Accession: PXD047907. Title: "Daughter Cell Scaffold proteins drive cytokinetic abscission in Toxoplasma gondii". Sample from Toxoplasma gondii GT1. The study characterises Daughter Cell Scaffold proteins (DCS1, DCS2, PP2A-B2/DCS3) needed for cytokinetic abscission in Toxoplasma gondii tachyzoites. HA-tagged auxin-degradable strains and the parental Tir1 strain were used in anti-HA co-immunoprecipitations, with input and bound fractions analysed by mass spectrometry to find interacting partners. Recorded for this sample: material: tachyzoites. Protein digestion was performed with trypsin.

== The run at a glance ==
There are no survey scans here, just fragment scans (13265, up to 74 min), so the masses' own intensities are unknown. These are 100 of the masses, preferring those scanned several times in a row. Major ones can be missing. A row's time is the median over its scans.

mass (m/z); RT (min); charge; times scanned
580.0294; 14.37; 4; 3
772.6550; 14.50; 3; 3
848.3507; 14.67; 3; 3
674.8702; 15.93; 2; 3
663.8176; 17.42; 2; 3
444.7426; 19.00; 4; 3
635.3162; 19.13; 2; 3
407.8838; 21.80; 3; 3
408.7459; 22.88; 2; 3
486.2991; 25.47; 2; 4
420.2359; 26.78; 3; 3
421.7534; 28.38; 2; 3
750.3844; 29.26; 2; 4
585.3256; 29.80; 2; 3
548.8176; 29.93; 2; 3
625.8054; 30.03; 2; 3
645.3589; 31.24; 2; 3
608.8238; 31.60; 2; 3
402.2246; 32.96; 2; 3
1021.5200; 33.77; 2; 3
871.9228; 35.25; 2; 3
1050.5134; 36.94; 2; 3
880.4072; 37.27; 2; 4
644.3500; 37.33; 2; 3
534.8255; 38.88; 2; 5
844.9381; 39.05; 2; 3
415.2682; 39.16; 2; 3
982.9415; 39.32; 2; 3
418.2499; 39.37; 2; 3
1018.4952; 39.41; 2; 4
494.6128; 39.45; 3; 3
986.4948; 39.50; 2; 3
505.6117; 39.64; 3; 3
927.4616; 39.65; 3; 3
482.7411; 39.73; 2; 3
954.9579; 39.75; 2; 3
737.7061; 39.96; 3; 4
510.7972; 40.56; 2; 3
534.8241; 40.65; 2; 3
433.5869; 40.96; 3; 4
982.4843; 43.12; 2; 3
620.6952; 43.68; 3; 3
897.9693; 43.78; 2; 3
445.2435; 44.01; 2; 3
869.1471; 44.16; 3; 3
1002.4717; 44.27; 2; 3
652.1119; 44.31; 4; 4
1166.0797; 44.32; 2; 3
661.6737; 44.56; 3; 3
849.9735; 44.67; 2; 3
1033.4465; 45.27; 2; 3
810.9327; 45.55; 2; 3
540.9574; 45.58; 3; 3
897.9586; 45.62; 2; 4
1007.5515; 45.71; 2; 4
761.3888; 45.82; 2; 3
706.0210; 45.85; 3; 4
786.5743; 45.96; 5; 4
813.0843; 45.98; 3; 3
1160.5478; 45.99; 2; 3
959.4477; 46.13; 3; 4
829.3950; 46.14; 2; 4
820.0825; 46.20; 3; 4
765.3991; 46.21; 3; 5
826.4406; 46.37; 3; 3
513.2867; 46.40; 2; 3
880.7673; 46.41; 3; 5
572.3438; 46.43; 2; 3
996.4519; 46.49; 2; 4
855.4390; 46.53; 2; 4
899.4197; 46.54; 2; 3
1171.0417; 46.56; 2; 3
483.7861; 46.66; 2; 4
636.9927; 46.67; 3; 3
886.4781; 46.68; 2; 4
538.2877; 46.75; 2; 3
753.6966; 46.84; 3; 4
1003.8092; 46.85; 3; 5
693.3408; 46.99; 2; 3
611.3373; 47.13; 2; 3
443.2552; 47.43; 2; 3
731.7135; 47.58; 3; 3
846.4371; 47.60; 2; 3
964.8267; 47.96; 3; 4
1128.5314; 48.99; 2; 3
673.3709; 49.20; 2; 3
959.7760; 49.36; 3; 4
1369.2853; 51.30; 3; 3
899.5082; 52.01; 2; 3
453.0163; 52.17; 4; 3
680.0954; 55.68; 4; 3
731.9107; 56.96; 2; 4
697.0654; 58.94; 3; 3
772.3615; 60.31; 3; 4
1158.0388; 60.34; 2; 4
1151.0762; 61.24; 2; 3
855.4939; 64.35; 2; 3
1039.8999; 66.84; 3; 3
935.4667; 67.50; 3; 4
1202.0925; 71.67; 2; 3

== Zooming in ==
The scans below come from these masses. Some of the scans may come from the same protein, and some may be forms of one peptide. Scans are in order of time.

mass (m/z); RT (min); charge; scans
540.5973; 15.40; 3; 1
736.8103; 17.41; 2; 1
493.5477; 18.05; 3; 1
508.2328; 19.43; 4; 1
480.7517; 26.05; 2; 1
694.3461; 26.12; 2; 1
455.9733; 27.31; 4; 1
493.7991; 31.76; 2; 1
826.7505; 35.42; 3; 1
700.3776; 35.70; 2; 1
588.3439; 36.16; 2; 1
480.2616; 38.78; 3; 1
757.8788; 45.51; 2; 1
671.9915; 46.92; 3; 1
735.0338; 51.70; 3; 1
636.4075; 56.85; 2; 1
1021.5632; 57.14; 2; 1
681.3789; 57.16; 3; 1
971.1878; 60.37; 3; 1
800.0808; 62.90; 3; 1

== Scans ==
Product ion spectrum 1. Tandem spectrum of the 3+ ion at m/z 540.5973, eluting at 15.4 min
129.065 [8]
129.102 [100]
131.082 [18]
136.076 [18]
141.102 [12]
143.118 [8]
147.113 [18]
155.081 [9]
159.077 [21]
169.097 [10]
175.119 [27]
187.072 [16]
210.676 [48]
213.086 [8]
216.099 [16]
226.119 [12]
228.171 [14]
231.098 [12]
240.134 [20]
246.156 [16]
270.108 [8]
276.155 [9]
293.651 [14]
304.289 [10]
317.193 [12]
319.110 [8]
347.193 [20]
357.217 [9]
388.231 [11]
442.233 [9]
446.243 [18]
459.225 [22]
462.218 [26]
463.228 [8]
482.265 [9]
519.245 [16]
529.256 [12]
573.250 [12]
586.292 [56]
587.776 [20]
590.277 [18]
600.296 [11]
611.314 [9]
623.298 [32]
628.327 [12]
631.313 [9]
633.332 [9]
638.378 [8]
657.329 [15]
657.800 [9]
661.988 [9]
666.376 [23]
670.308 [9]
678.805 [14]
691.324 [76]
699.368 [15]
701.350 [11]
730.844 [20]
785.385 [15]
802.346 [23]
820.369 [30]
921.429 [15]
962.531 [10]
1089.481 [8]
Peptide: VKEGVDATETQDAEK - firm
Protein: Uncharacterized protein (TGGT1_318525, S7VT28)
Peak assignments:
129.102: y_1-H2O
691.324: y_6
820.369: y_7
462.218: y_4
347.193: y_3
147.113: y_1
590.277: y_5
699.368: b_7
228.171: b_2
573.250: y_5-NH3
628.327: b_6
357.217: b_3
276.155: y_2
1089.481: y_10-H2O

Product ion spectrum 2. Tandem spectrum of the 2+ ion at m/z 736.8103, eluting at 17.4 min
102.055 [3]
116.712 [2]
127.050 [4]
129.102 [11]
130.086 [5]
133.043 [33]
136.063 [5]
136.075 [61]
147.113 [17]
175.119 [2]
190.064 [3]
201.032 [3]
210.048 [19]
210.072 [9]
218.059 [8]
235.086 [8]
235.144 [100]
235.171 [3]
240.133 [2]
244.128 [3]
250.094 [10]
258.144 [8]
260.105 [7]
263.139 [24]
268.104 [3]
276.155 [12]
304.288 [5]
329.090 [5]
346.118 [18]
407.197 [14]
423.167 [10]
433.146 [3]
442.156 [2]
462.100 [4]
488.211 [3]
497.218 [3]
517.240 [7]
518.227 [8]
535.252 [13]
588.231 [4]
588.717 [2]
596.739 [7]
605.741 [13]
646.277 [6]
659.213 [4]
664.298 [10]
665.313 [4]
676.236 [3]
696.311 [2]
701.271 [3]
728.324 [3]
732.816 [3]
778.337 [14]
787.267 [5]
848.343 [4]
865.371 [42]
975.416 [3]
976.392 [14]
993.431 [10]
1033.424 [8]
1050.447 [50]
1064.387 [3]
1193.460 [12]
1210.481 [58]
Peptide: YVC(+57.02)GQSNEQMEK - firm
Protein: 6-phosphogluconate dehydrogenase, decarboxylating (TGGT1_307850, A0A125YFW0)
Peak assignments:
235.144: a_2
136.075: Imm-Y
1210.481: y_10
1050.447: y_9
865.371: y_7
133.043: Imm-C(cam)
263.139: b_2
346.118: internal-C(+57.02)GQ
147.113: y_1
778.337: y_6
407.197: y_3
976.392: y_8-NH3
605.741: y_10++
535.252: y_4
1193.460: y_10-NH3
276.155: y_2
129.102: y_1-H2O
993.431: y_8
664.298: y_5
423.167: b_3
518.227: y_4-NH3
1033.424: y_9-NH3
258.144: y_2-H2O
218.059: internal-C(+57.02)G
596.739: y_10-H2O++
260.105: internal-VC(+57.02)
517.240: y_4-H2O
646.277: y_5-H2O
130.086: y_1-NH3
848.343: y_7-NH3
190.064: internal-C(+57.02)G-CO
102.055: Imm-E
975.416: y_8-H2O
497.218: y_8++
488.211: y_8-H2O++

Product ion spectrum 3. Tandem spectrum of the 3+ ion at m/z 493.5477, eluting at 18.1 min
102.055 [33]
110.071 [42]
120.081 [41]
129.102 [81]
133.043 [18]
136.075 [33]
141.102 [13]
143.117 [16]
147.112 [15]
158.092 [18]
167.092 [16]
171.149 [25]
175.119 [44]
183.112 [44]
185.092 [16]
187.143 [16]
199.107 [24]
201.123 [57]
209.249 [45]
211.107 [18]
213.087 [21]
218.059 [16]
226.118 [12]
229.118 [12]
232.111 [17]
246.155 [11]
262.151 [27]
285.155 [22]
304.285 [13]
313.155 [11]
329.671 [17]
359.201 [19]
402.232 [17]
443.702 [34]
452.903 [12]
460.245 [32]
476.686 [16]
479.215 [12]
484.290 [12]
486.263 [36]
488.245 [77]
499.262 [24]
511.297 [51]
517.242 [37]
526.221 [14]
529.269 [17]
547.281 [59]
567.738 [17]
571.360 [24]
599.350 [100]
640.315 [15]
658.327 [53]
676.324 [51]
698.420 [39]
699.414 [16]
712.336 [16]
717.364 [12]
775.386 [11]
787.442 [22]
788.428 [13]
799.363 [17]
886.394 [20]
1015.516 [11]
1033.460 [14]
Peptide: EVGC(+57.02)FSSSHPESR - firm
Protein: Putative phosducin (TGGT1_246100, S7W9G8)
Peak assignments:
488.245: y_4
201.123: a_2
175.119: y_1
110.071: Imm-H
120.081: Imm-F
517.242: y_9++
443.702: y_8++
102.055: a_1
262.151: y_2
886.394: y_8
133.043: Imm-C(cam)
158.092: y_1-NH3
211.107: b_2-H2O
799.363: y_7
712.336: y_6
1033.460: y_9
229.118: b_2
313.155: y_5++

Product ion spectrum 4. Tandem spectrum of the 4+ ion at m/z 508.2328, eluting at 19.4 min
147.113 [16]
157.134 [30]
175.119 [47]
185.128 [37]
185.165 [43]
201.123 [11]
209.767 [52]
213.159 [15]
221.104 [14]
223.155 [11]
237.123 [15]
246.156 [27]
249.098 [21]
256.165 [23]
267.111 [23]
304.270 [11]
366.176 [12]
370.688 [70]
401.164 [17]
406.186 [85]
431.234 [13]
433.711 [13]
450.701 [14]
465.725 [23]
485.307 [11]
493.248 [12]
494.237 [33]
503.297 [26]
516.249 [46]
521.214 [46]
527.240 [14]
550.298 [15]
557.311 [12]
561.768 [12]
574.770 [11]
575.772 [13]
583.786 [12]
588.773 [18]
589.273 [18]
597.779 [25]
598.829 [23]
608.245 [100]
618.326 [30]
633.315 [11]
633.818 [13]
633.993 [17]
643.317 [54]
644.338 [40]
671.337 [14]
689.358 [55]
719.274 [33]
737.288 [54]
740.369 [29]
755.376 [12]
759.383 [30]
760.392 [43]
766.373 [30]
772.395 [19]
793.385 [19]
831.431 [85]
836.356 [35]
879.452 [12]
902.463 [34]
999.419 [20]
Peptide: LVEHAGADHTYVESDC(+57.02)AR - firm
Protein: Coatomer subunit delta (TGGT1_221522, S7UKG7)
Peak assignments:
608.245: y_5
406.186: y_3
737.288: y_6
175.119: y_1
516.249: b_10++
521.214: y_4
185.165: a_2
836.356: y_7
719.274: y_6-H2O
246.156: y_2
597.779: b_11++
465.725: b_9++
999.419: y_8
793.385: b_8
589.273: b_11-H2O++ iso1
588.773: b_11-H2O++
550.298: b_5
213.159: b_2
366.176: internal-VEH

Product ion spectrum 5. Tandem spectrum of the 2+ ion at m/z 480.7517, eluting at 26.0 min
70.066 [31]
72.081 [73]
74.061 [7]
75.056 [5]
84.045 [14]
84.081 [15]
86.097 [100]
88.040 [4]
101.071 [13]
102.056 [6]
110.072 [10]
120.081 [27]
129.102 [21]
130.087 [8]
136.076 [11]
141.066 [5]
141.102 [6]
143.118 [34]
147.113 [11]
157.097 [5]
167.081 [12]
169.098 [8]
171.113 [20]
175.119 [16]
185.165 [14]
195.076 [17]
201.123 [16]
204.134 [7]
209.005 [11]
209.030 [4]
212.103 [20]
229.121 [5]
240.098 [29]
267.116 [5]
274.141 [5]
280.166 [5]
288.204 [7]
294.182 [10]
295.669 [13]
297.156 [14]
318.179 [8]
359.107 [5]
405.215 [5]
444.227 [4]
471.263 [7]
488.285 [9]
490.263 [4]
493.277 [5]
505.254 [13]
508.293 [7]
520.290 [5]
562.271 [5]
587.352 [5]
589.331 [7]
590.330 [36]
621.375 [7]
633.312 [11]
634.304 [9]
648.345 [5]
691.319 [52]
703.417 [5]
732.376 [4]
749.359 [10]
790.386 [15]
Peptide: GLVGEC(+57.02)GLR - firm
Protein: Putative aminotransferase (TGGT1_264030, S7W6F9)
Peak assignments:
86.097: Imm-L/I
72.081: Imm-V
691.319: y_6
143.118: a_2
171.113: b_2
175.119: y_1
790.386: y_7
84.045: Imm-E-H2O
505.254: y_4
634.304: y_5
288.204: y_2
102.056: Imm-E

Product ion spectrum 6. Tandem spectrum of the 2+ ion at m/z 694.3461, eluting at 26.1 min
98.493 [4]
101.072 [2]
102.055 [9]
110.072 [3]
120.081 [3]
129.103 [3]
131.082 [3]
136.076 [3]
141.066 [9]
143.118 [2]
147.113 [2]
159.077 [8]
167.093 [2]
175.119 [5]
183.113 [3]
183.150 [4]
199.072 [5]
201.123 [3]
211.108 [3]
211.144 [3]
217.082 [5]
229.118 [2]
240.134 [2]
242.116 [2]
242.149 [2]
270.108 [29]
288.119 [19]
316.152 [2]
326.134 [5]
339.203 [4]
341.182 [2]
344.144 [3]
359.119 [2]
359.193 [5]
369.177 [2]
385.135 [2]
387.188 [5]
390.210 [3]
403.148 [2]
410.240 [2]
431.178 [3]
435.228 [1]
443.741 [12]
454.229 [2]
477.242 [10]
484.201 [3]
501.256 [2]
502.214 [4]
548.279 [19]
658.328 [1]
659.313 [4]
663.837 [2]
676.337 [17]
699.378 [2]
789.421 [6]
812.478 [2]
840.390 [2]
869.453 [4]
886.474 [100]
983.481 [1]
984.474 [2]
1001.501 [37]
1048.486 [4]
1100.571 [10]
Peptide: ASEVDPLQASSQR - firm
Protein: Putative phosducin (TGGT1_246100, S7W9G8)
Peak assignments:
886.474: y_8
1001.501: y_9
270.108: b_3-H2O
548.279: y_5
288.119: b_3
676.337: y_6
443.741: y_8++
1100.571: y_10
477.242: y_4
141.066: b_2-H2O
102.055: Imm-E
159.077: b_2
789.421: y_7
175.119: y_1
217.082: internal-SE
387.188: b_4
326.134: internal-EVD-H2O
359.193: a_4
199.072: internal-SE-H2O
339.203: internal-PLQ
502.214: b_5
659.313: y_6-NH3
869.453: y_8-NH3
183.150: internal-PL-CO
390.210: y_3
344.144: internal-EVD
201.123: internal-EV-CO
211.108: internal-EV-H2O
131.082: a_2
211.144: internal-PL
431.178: internal-SEVD
484.201: b_5-H2O
501.256: y_9++
316.152: internal-SEV
101.072: Imm-Q
369.177: b_4-H2O
229.118: internal-EV
984.474: y_9-NH3
454.229: internal-DPLQ
242.149: internal-LQ
410.240: internal-PLQA
658.328: y_6-H2O
435.228: y_8-NH3++

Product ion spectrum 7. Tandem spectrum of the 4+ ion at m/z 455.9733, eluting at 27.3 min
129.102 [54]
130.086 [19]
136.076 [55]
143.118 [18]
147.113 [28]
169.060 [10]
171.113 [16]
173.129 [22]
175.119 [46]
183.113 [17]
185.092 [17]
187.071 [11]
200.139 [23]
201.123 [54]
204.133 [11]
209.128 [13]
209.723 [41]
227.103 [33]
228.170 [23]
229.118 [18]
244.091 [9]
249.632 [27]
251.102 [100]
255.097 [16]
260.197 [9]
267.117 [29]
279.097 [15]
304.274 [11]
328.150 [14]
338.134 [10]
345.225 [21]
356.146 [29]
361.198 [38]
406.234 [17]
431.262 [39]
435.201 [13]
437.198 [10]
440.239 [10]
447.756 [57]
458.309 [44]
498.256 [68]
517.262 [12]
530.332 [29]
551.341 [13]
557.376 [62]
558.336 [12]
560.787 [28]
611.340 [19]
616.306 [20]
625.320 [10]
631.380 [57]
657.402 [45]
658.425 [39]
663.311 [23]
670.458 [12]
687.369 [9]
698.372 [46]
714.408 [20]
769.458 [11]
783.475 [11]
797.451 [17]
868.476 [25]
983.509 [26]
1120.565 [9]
Peptide: VEGGETQHDGLSIHWR - firm
Protein: Coatomer subunit delta (TGGT1_221522, S7UKG7)
Peak assignments:
498.256: y_3
201.123: a_2
698.372: y_5
175.119: y_1
361.198: y_2
560.787: y_9++
249.632: y_3++
983.509: y_8
868.476: y_7
616.306: y_10-NH3++
611.340: y_4
229.118: b_2
406.234: y_6++
1120.565: y_9
244.091: internal-EGG

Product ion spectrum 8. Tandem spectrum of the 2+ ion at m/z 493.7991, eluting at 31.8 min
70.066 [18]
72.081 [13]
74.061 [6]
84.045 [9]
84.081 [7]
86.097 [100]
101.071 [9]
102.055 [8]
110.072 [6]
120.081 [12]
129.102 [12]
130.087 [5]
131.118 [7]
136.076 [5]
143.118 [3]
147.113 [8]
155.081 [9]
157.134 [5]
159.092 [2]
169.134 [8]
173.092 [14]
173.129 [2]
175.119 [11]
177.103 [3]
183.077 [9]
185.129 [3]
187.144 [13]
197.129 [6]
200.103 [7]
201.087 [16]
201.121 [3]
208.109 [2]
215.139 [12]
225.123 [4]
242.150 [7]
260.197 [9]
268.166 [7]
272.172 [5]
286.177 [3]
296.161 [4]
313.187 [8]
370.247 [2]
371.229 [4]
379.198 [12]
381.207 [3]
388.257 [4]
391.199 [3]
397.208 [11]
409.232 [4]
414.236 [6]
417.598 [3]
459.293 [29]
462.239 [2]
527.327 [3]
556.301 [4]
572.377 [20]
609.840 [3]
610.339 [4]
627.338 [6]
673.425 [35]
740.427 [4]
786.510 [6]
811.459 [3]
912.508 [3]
Peptide: EAITLAQIK - firm
Protein: Coatomer subunit delta (TGGT1_221522, S7UKG7)
Peak assignments:
86.097: Imm-L/I
673.425: y_6
459.293: y_4
572.377: y_5
201.087: b_2
173.092: a_2
187.144: internal-IT-CO
215.139: internal-IT
129.102: y_1-H2O
397.208: b_4-H2O
183.077: b_2-H2O
84.045: Imm-E-H2O
260.197: y_2
101.071: Imm-Q
313.187: internal-LAQ
147.113: y_1
102.055: a_1
242.150: internal-QI
84.081: Imm-K-NH3
200.103: internal-AQ
786.510: y_7
74.061: Imm-T
197.129: internal-IT-H2O
414.236: internal-TLAQ
157.134: internal-AI-CO
130.087: y_1-NH3
296.161: b_3-H2O
388.257: y_3
371.229: y_3-NH3
286.177: a_3
185.129: internal-AI
370.247: y_3-H2O

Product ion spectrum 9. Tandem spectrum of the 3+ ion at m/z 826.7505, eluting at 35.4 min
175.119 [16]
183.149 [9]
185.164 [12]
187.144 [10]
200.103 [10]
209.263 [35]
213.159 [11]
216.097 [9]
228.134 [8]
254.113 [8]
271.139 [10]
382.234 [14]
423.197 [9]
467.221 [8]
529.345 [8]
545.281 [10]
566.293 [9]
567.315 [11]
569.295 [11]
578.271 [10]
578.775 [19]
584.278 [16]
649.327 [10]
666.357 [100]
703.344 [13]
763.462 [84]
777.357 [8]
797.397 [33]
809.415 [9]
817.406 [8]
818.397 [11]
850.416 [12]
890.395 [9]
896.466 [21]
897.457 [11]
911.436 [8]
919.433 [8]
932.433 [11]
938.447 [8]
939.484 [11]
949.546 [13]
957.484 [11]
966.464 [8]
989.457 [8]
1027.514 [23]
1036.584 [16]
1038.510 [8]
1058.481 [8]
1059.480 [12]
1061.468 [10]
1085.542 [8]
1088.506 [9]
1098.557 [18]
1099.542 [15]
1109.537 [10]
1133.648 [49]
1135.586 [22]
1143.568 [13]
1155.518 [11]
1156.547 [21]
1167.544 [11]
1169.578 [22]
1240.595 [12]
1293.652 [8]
Peptide: TLHDVHFSFTC(+57.02)PSSVPHQILR - firm
Protein: Coatomer subunit delta (TGGT1_221522, S7UKG7)
Peak assignments:
763.462: y_6
1133.648: y_10
175.119: y_1
584.278: b_10-H2O++
1036.584: y_9
382.234: y_6++
703.344: b_6
949.546: y_8
1143.568: b_20-H2O++
850.416: b_7
567.315: y_10++
1167.544: b_10-H2O
187.144: a_2
566.293: b_5
966.464: b_17-H2O++
1293.652: y_11
919.433: b_8-H2O
529.345: y_4
467.221: b_4

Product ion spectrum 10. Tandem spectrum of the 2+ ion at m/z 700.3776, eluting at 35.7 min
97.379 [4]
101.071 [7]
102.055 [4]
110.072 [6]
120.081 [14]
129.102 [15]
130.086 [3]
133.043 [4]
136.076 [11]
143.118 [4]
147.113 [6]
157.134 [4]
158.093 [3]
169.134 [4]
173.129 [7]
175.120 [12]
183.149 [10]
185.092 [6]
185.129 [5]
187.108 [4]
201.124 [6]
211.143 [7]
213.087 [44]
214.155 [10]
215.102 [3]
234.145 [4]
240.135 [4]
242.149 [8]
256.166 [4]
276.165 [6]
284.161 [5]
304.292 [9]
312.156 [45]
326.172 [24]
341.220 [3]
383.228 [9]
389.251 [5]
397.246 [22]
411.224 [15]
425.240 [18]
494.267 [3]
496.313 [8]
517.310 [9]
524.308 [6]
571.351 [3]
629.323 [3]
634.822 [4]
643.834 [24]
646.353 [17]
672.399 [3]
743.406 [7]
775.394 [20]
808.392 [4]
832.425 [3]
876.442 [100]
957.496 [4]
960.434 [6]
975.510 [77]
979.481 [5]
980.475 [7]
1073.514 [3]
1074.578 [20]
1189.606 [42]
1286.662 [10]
Peptide: LPDVVTEEQLTR - firm
Protein: Putative phosducin (TGGT1_246100, S7W9G8)
Peak assignments:
876.442: y_7
975.510: y_8
312.156: internal-PDV
213.087: internal-PD
1189.606: y_10
643.834: y_11++
326.172: b_3
397.246: a_4
1074.578: y_9
775.394: y_6
425.240: b_4
646.353: y_5
411.224: internal-PDVV
175.120: y_1
183.149: a_2
1286.662: y_11
214.155: internal-QL-CO
517.310: y_4
242.149: internal-QL
496.313: a_5
101.071: Imm-Q
173.129: internal-VT-CO
211.143: b_2
185.092: internal-PD-CO
524.308: b_5
276.165: y_2
201.124: internal-VT
389.251: y_3
187.108: internal-DV-CO
634.822: y_11-H2O++
102.055: Imm-E
957.496: y_8-H2O
215.102: internal-DV
158.093: y_1-NH3
629.323: y_5-NH3

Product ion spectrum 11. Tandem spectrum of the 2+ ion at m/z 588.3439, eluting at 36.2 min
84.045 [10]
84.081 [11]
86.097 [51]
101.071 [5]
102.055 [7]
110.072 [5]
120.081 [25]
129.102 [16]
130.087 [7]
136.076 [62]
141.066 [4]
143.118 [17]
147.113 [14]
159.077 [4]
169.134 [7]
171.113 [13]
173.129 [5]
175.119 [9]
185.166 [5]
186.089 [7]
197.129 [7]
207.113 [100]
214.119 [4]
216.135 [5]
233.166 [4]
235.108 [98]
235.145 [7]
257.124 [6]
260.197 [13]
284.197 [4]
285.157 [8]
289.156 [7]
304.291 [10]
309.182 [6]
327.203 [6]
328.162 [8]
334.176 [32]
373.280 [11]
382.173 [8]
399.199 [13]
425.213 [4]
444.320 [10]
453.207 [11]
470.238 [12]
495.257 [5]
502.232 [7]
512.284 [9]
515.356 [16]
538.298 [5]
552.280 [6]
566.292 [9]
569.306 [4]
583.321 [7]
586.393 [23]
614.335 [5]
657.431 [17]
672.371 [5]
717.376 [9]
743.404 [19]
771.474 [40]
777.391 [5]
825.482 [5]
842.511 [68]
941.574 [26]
Peptide: AYVANAAAAILK - firm
Protein: Coatomer subunit delta (TGGT1_221522, S7UKG7)
Peak assignments:
207.113: a_2
235.108: b_2
842.511: y_9
136.076: Imm-Y
86.097: Imm-L/I
771.474: y_8
334.176: b_3
941.574: y_10
586.393: y_6
657.431: y_7
143.118: internal-VA-CO
129.102: y_1-H2O
515.356: y_5
147.113: y_1
260.197: y_2
171.113: internal-VA
373.280: y_3
84.081: Imm-K-NH3
444.320: y_4
285.157: internal-VAN
328.162: internal-ANAA
186.089: internal-AN
130.087: y_1-NH3
502.232: b_5-NH3
327.203: internal-AAAI
257.124: internal-ANA
825.482: y_9-NH3
214.119: internal-AAA

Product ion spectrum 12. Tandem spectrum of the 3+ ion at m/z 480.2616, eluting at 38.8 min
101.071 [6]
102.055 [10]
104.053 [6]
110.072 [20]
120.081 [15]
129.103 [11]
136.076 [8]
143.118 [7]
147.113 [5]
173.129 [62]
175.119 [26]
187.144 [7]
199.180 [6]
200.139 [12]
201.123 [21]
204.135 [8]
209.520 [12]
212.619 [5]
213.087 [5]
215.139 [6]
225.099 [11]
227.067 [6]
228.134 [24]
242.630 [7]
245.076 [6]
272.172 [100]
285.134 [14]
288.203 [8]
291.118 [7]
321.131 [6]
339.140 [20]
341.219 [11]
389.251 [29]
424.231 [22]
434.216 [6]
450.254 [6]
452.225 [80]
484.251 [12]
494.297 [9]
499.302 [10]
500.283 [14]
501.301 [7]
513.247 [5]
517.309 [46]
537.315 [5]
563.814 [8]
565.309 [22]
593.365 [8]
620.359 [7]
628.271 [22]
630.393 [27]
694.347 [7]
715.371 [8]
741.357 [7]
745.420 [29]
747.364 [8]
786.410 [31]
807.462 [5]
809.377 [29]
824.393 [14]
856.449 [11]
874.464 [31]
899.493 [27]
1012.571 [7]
Peptide: HSNILEDLQTLR - firm
Protein: Coatomer subunit delta (TGGT1_221522, S7UKG7)
Peak assignments:
452.225: b_4
517.309: y_4
874.464: y_7
389.251: y_3
745.420: y_6
809.377: b_7
630.393: y_5
175.119: y_1
228.134: internal-NI
424.231: a_4
565.309: b_5
339.140: b_3
110.072: Imm-H
500.283: y_4-NH3
200.139: internal-NI-CO
856.449: y_7-H2O
341.219: internal-NIL
225.099: b_2
499.302: y_4-H2O
102.055: Imm-E
288.203: y_2
187.144: internal-TL-CO
694.347: b_6
227.067: internal-ED-H2O
321.131: b_3-H2O
245.076: internal-ED
215.139: internal-TL
434.216: b_4-H2O
101.071: Imm-Q
537.315: a_5
Apparently also in the isolation window: HFIDDITIPDPR (3+), giving y_2 272.172, b_2 285.134, y_4 484.251, b_4 513.247, b_5 628.271, b_6 741.357

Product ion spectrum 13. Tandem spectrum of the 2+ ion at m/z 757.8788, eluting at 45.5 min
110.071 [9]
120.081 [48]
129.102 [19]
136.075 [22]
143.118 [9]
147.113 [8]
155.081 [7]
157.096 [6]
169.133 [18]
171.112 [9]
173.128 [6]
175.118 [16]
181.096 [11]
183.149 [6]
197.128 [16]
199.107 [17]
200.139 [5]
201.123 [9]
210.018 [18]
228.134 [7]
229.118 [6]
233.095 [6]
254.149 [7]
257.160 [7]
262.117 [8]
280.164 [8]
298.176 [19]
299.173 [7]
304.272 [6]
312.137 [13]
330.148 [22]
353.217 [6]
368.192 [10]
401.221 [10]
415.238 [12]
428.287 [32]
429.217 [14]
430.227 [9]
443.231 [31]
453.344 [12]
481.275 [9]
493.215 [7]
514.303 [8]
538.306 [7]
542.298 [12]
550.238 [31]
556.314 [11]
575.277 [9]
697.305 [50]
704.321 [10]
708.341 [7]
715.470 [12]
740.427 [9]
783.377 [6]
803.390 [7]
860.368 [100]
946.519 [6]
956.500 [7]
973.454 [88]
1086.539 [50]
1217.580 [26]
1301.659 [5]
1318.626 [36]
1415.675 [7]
Peptide: VPTMLLYFGGTC(+57.02)R - firm
Protein: Putative phosducin (TGGT1_246100, S7W9G8)
Peak assignments:
860.368: y_7
973.454: y_8
697.305: y_6
1086.539: y_9
120.081: Imm-F
1318.626: y_11
550.238: y_5
443.231: internal-PTML
1217.580: y_10
330.148: internal-PTM
136.075: Imm-Y
298.176: b_3
169.133: a_2
199.107: internal-PT
175.118: y_1
197.128: b_2
429.217: b_4
312.137: internal-PTM-H2O
542.298: b_5
181.096: internal-PT-H2O
556.314: internal-PTMLL
401.221: a_4
171.112: internal-PT-CO
262.117: internal-FGG
514.303: a_5
280.164: b_3-H2O
1415.675: y_12
493.215: y_4
708.341: y_12++
233.095: internal-TM

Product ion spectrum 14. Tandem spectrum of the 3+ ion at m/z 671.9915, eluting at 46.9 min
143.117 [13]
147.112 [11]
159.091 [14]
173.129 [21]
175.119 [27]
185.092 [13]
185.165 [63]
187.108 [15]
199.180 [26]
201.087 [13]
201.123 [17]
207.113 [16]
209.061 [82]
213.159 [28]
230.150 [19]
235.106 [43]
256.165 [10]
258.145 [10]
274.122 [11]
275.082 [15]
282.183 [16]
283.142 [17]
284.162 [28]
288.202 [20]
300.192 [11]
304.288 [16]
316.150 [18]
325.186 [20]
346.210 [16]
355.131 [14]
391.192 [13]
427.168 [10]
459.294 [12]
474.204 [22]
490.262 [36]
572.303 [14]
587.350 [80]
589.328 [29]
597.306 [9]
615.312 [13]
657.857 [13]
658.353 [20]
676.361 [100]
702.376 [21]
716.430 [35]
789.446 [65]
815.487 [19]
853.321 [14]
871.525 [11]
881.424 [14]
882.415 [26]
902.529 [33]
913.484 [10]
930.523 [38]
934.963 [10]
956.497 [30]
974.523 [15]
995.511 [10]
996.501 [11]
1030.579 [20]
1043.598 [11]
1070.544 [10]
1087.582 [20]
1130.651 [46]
Peptide: IC(+57.02)C(+57.02)YAQGMQLLSVVSER - firm
Protein: 6-phosphogluconate dehydrogenase, decarboxylating (TGGT1_307850, A0A125YFW0)
Peak assignments:
676.361: y_6
789.446: y_7
490.262: y_4
902.529: y_8
589.328: y_5
175.119: y_1
1030.579: y_9
658.353: y_6-H2O
316.150: internal-VSE
572.303: y_5-NH3
853.321: b_7
391.192: y_3
274.122: b_2
Apparently also in the isolation window: LVSLDVGSLIAGAK (2+), giving y_1 147.112, b_2 213.159, b_3 300.192, y_4 346.210, y_5 459.294, y_8 716.430, y_10 930.523

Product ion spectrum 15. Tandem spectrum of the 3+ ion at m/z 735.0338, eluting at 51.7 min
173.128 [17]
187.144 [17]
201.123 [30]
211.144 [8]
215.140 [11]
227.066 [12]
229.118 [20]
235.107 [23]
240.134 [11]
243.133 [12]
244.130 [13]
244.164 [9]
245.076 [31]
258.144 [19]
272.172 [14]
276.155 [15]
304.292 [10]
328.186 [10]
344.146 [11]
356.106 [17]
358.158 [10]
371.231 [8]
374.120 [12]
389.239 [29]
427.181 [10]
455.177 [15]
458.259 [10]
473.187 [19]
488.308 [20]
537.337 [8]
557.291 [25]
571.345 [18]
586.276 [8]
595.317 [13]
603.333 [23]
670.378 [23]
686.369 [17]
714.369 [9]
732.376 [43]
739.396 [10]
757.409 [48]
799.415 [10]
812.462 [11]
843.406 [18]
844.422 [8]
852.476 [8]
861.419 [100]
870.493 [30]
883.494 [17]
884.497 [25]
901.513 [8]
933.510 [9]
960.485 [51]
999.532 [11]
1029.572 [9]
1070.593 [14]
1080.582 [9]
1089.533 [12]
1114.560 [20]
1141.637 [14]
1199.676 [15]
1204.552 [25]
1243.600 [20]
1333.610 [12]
Peptide: SLKELDALEDEVEEDVLEK - firm
Protein: Putative phosducin (TGGT1_246100, S7W9G8)
Peak assignments:
861.419: y_7
960.485: y_8
757.409: b_7
732.376: y_6
245.076: internal-ED
870.493: b_8
201.123: b_2
389.239: y_3
1204.552: y_10
603.333: y_5
1243.600: b_11
229.118: internal-LD
1114.560: b_10
488.308: y_4
473.187: internal-EDEV
258.144: y_2-H2O
843.406: y_7-H2O
571.345: b_5
686.369: b_6
356.106: internal-EDE-H2O
173.128: a_2
276.155: y_2
1089.533: y_9
1333.610: y_11
374.120: internal-EDE
227.066: internal-ED-H2O
243.133: internal-EL
215.140: internal-EL-CO
344.146: internal-DEV
999.532: b_9
358.158: internal-ELD
328.186: internal-DVL
739.396: b_7-H2O
458.259: b_4
714.369: y_6-H2O
371.231: y_3-H2O
852.476: b_8-H2O

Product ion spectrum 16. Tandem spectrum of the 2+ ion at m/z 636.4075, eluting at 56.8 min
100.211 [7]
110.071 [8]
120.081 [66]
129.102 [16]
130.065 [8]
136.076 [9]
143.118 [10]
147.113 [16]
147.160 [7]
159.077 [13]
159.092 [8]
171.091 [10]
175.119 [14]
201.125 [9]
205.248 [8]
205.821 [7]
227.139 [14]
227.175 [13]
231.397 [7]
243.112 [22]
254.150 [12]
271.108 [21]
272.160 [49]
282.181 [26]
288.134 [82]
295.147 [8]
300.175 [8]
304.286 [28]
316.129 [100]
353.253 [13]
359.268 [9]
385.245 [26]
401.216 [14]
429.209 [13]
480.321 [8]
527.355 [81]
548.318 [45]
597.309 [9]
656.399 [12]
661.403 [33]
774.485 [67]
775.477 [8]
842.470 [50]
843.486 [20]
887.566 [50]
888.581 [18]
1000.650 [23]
Peptide: SALLLLLPYLR - firm
Protein: PIK3R4 kinase-related protein (Incomplete catalytic triad) (TGGT1_310190, S7W7W9)
Peak assignments:
774.485: y_6
887.566: y_7
272.160: b_3
548.318: y_4
661.403: y_5
385.245: b_4
1000.650: y_8
175.119: y_1
159.077: b_2
254.150: b_3-H2O
136.076: Imm-Y
480.321: b_5-H2O

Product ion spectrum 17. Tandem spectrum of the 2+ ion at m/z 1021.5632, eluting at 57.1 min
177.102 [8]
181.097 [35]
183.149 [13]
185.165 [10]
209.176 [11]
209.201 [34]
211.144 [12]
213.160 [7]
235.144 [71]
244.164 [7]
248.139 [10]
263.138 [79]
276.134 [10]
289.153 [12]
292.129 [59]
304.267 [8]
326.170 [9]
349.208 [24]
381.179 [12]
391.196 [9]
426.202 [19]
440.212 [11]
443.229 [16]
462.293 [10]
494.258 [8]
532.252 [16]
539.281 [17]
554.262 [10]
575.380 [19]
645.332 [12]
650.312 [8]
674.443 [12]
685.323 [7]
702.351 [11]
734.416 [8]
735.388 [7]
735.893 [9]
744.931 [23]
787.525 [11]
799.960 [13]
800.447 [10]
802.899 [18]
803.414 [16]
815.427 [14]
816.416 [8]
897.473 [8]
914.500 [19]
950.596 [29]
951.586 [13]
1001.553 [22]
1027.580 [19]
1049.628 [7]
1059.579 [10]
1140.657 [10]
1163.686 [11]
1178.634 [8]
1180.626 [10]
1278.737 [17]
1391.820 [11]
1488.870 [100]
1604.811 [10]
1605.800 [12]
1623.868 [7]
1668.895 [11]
Peptide: YVYQPLDNVYLVLITTK - firm
Protein: Coatomer subunit delta (TGGT1_221522, S7UKG7)
Peak assignments:
1488.870: y_13
263.138: b_2
235.144: a_2
292.129: internal-YQ
950.596: y_8
349.208: y_3
744.931: y_13++
426.202: b_3
575.380: y_5
1278.737: y_11
539.281: internal-PLDNV
799.960: y_14-H2O++
183.149: internal-PL-CO
211.144: internal-PL
674.443: y_6
440.212: internal-PLDN
702.351: internal-PLDNVY
1391.820: y_12
1163.686: y_10
787.525: y_7
462.293: y_4
185.165: internal-LV-CO
800.447: y_14-NH3++
554.262: b_4
326.170: internal-PLD
391.196: internal-VYQ
213.160: internal-LV

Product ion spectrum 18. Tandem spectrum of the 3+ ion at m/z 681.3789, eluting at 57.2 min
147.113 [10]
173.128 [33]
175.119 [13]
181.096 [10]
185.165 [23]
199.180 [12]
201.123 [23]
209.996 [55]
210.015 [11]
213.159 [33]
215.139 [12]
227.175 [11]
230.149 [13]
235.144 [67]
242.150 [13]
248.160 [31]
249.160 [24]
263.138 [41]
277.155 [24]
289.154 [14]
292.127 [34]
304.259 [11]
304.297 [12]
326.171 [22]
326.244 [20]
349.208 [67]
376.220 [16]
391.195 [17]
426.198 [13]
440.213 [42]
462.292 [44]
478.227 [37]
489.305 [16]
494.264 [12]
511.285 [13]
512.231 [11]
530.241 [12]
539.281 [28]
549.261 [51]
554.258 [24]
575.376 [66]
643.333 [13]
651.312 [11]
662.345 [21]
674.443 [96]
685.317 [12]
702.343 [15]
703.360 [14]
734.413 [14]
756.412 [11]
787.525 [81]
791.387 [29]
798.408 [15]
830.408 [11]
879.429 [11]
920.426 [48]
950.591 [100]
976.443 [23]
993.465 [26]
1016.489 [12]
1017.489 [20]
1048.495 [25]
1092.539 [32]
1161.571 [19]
Same neutral mass as scan 17, in a different charge state and at about the same time. The peaks in common include that scan's b_3, b_4, y_3, y_4, y_5, y_6, y_7 and y_8.
Peptide: YVYQPLDNVYLVLITTK - firm
Protein: Coatomer subunit delta (TGGT1_221522, S7UKG7)
Peak assignments:
950.591: y_8
674.443: y_6
787.525: y_7
235.144: a_2
349.208: y_3
575.376: y_5
462.292: y_4
440.213: internal-PLDN
263.138: b_2
292.127: internal-YQ
213.159: internal-LV
1092.539: b_9
248.160: y_2
539.281: internal-PLDNV
993.465: b_8
277.155: internal-YL
249.160: internal-YL-CO
554.258: b_4
185.165: internal-LV-CO
976.443: b_8-NH3
326.171: internal-PLD
326.244: internal-LVL
376.220: internal-VYL
489.305: internal-YLVL
702.343: internal-PLDNVY
426.198: b_3
230.149: y_2-H2O
215.139: internal-IT
199.180: internal-LI-CO
879.429: b_7
227.175: internal-LI
651.312: b_5
147.113: y_1
Apparently also in the isolation window: SLEAEILQLQEELASSER (3+), giving y_1 175.119, b_2 201.123, y_3 391.195, y_4 478.227, b_5 530.241, y_5 549.261, b_6 643.333, y_6 662.345, b_7 756.412, y_7 791.387, y_8 920.426, y_9 1048.495, y_10 1161.571

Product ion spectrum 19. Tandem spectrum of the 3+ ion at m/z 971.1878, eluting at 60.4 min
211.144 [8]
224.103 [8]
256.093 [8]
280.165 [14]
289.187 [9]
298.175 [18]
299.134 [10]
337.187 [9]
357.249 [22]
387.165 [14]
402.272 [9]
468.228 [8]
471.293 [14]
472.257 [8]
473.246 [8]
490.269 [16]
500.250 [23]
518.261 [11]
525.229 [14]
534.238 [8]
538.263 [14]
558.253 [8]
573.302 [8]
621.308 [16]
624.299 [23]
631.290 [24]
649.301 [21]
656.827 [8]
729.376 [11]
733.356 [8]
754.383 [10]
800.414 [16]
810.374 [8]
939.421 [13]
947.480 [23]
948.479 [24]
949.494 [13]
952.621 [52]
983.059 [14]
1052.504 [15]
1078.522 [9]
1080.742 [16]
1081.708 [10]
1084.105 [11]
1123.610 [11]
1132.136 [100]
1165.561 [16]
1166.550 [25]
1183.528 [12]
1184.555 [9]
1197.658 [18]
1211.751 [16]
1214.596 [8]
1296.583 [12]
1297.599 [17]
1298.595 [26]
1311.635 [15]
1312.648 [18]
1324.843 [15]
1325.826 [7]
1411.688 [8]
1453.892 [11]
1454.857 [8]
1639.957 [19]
Peptide: YGPSLMPGGSPEVWELMKPILVQIAAK - good
Protein: 6-phosphogluconate dehydrogenase, decarboxylating (TGGT1_307850, A0A125YFW0)
Peak assignments:
1132.136: y_21++
952.621: y_9
631.290: b_6-H2O
500.250: b_5-H2O
649.301: b_6
1639.957: y_14
298.175: internal-PSL
1197.658: y_22++
490.269: a_5
621.308: a_6
1211.751: y_11
1324.843: y_12
983.059: y_17++
387.165: b_4-H2O
280.165: internal-PSL-H2O
525.229: internal-PGGSPE
1453.892: y_13
1123.610: y_21-NH3++
518.261: b_5
299.134: internal-PGGS
754.383: internal-PEVWEL
289.187: y_3
402.272: y_4
Apparently also in the isolation window: DSAGNIQC(+57.02)RPIVSTIMSMFAEENPLK (3+), giving y_3 357.249, y_4 471.293, b_6 558.253, y_6 729.376, y_7 800.414, y_8 947.480, y_9 1078.522, y_10 1165.561

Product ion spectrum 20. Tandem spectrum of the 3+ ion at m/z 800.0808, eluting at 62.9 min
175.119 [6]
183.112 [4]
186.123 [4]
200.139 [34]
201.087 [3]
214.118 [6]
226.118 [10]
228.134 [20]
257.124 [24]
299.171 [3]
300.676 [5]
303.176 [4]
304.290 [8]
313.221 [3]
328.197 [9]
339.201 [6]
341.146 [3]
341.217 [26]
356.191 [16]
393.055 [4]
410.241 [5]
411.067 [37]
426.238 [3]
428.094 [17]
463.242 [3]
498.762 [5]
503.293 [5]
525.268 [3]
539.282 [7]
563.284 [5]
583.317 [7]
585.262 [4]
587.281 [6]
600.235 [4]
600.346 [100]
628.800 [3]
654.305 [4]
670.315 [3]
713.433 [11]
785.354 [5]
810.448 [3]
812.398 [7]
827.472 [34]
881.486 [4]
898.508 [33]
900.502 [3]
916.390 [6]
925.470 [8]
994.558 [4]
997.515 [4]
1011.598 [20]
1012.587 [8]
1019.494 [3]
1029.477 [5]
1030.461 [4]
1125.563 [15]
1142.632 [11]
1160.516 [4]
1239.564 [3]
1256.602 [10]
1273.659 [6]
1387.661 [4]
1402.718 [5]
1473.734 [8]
Peptide: NLLMDPQIAEMMLANIPSLQR - firm
Protein: 6-phosphogluconate dehydrogenase, decarboxylating (TGGT1_307850, A0A125YFW0)
Peak assignments:
600.346: y_5
200.139: a_2
827.472: y_7
898.508: y_8
341.217: b_3
228.134: b_2
1011.598: y_9
1125.563: b_10
1142.632: y_10
713.433: y_6
226.118: internal-PQ
1256.602: b_11
1473.734: y_13
925.470: b_8
812.398: b_7
539.282: internal-PQIAE
583.317: y_5-NH3
339.201: internal-PQI
587.281: b_5
175.119: y_1
1273.659: y_11
410.241: internal-PQIA
503.293: y_4
300.676: y_5++
1402.718: y_12
881.486: y_8-NH3
303.176: y_2
994.558: y_9-NH3
1387.661: b_12
313.221: a_3
810.448: y_7-NH3
299.171: internal-LAN
201.087: internal-AE
1239.564: b_11-NH3
341.146: internal-DPQ

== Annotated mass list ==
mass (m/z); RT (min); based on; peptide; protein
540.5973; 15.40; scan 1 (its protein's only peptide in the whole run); VKEGVDATETQDAEK; Uncharacterized protein (S7VT28) (rests on one peptide)
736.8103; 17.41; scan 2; YVC(+57.02)GQSNEQMEK; 6-phosphogluconate dehydrogenase, decarboxylating (A0A125YFW0)
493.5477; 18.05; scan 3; EVGC(+57.02)FSSSHPESR; Putative phosducin (S7W9G8)
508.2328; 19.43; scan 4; LVEHAGADHTYVESDC(+57.02)AR; Coatomer subunit delta (S7UKG7)
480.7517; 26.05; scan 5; GLVGEC(+57.02)GLR; Putative aminotransferase (S7W6F9)
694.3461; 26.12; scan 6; ASEVDPLQASSQR; Putative phosducin (S7W9G8)
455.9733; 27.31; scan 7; VEGGETQHDGLSIHWR; Coatomer subunit delta (S7UKG7)
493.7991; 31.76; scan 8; EAITLAQIK; Coatomer subunit delta (S7UKG7)
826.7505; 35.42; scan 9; TLHDVHFSFTC(+57.02)PSSVPHQILR; Coatomer subunit delta (S7UKG7)
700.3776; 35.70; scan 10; LPDVVTEEQLTR; Putative phosducin (S7W9G8)
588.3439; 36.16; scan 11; AYVANAAAAILK; Coatomer subunit delta (S7UKG7)
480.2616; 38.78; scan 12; HSNILEDLQTLR; Coatomer subunit delta (S7UKG7)
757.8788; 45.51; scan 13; VPTMLLYFGGTC(+57.02)R; Putative phosducin (S7W9G8)
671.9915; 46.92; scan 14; IC(+57.02)C(+57.02)YAQGMQLLSVVSER; 6-phosphogluconate dehydrogenase, decarboxylating (A0A125YFW0)
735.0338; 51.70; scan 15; SLKELDALEDEVEEDVLEK; Putative phosducin (S7W9G8)
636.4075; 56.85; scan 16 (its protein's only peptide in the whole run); SALLLLLPYLR; PIK3R4 kinase-related protein (Incomplete catalytic triad) (S7W7W9) (rests on one peptide)
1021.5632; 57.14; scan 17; YVYQPLDNVYLVLITTK; Coatomer subunit delta (S7UKG7)
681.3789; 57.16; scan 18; YVYQPLDNVYLVLITTK; Coatomer subunit delta (S7UKG7)
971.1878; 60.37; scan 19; YGPSLMPGGSPEVWELMKPILVQIAAK; 6-phosphogluconate dehydrogenase, decarboxylating (A0A125YFW0)
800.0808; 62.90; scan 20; NLLMDPQIAEMMLANIPSLQR; 6-phosphogluconate dehydrogenase, decarboxylating (A0A125YFW0)

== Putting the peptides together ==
- Scans 2, 14, 19 and 20: 4 peptides of 6-phosphogluconate dehydrogenase, decarboxylating (TGGT1_307850, A0A125YFW0). These scans cover residues 138-164, 225-236, 353-369 and 409-429 of its 505 residues.
- Scans 3, 6, 10, 13 and 15: 5 peptides of Putative phosducin (TGGT1_246100, S7W9G8). These scans cover residues 26-37, 53-71, 107-119, 138-150 and 206-218 of its 318 residues.
- Scans 4, 7, 8, 9, 11, 12, 17 and 18: 7 peptides of Coatomer subunit delta (TGGT1_221522, S7UKG7). These scans cover residues 30-76, 122-130, 413-424 and 464-500 of its 571 residues.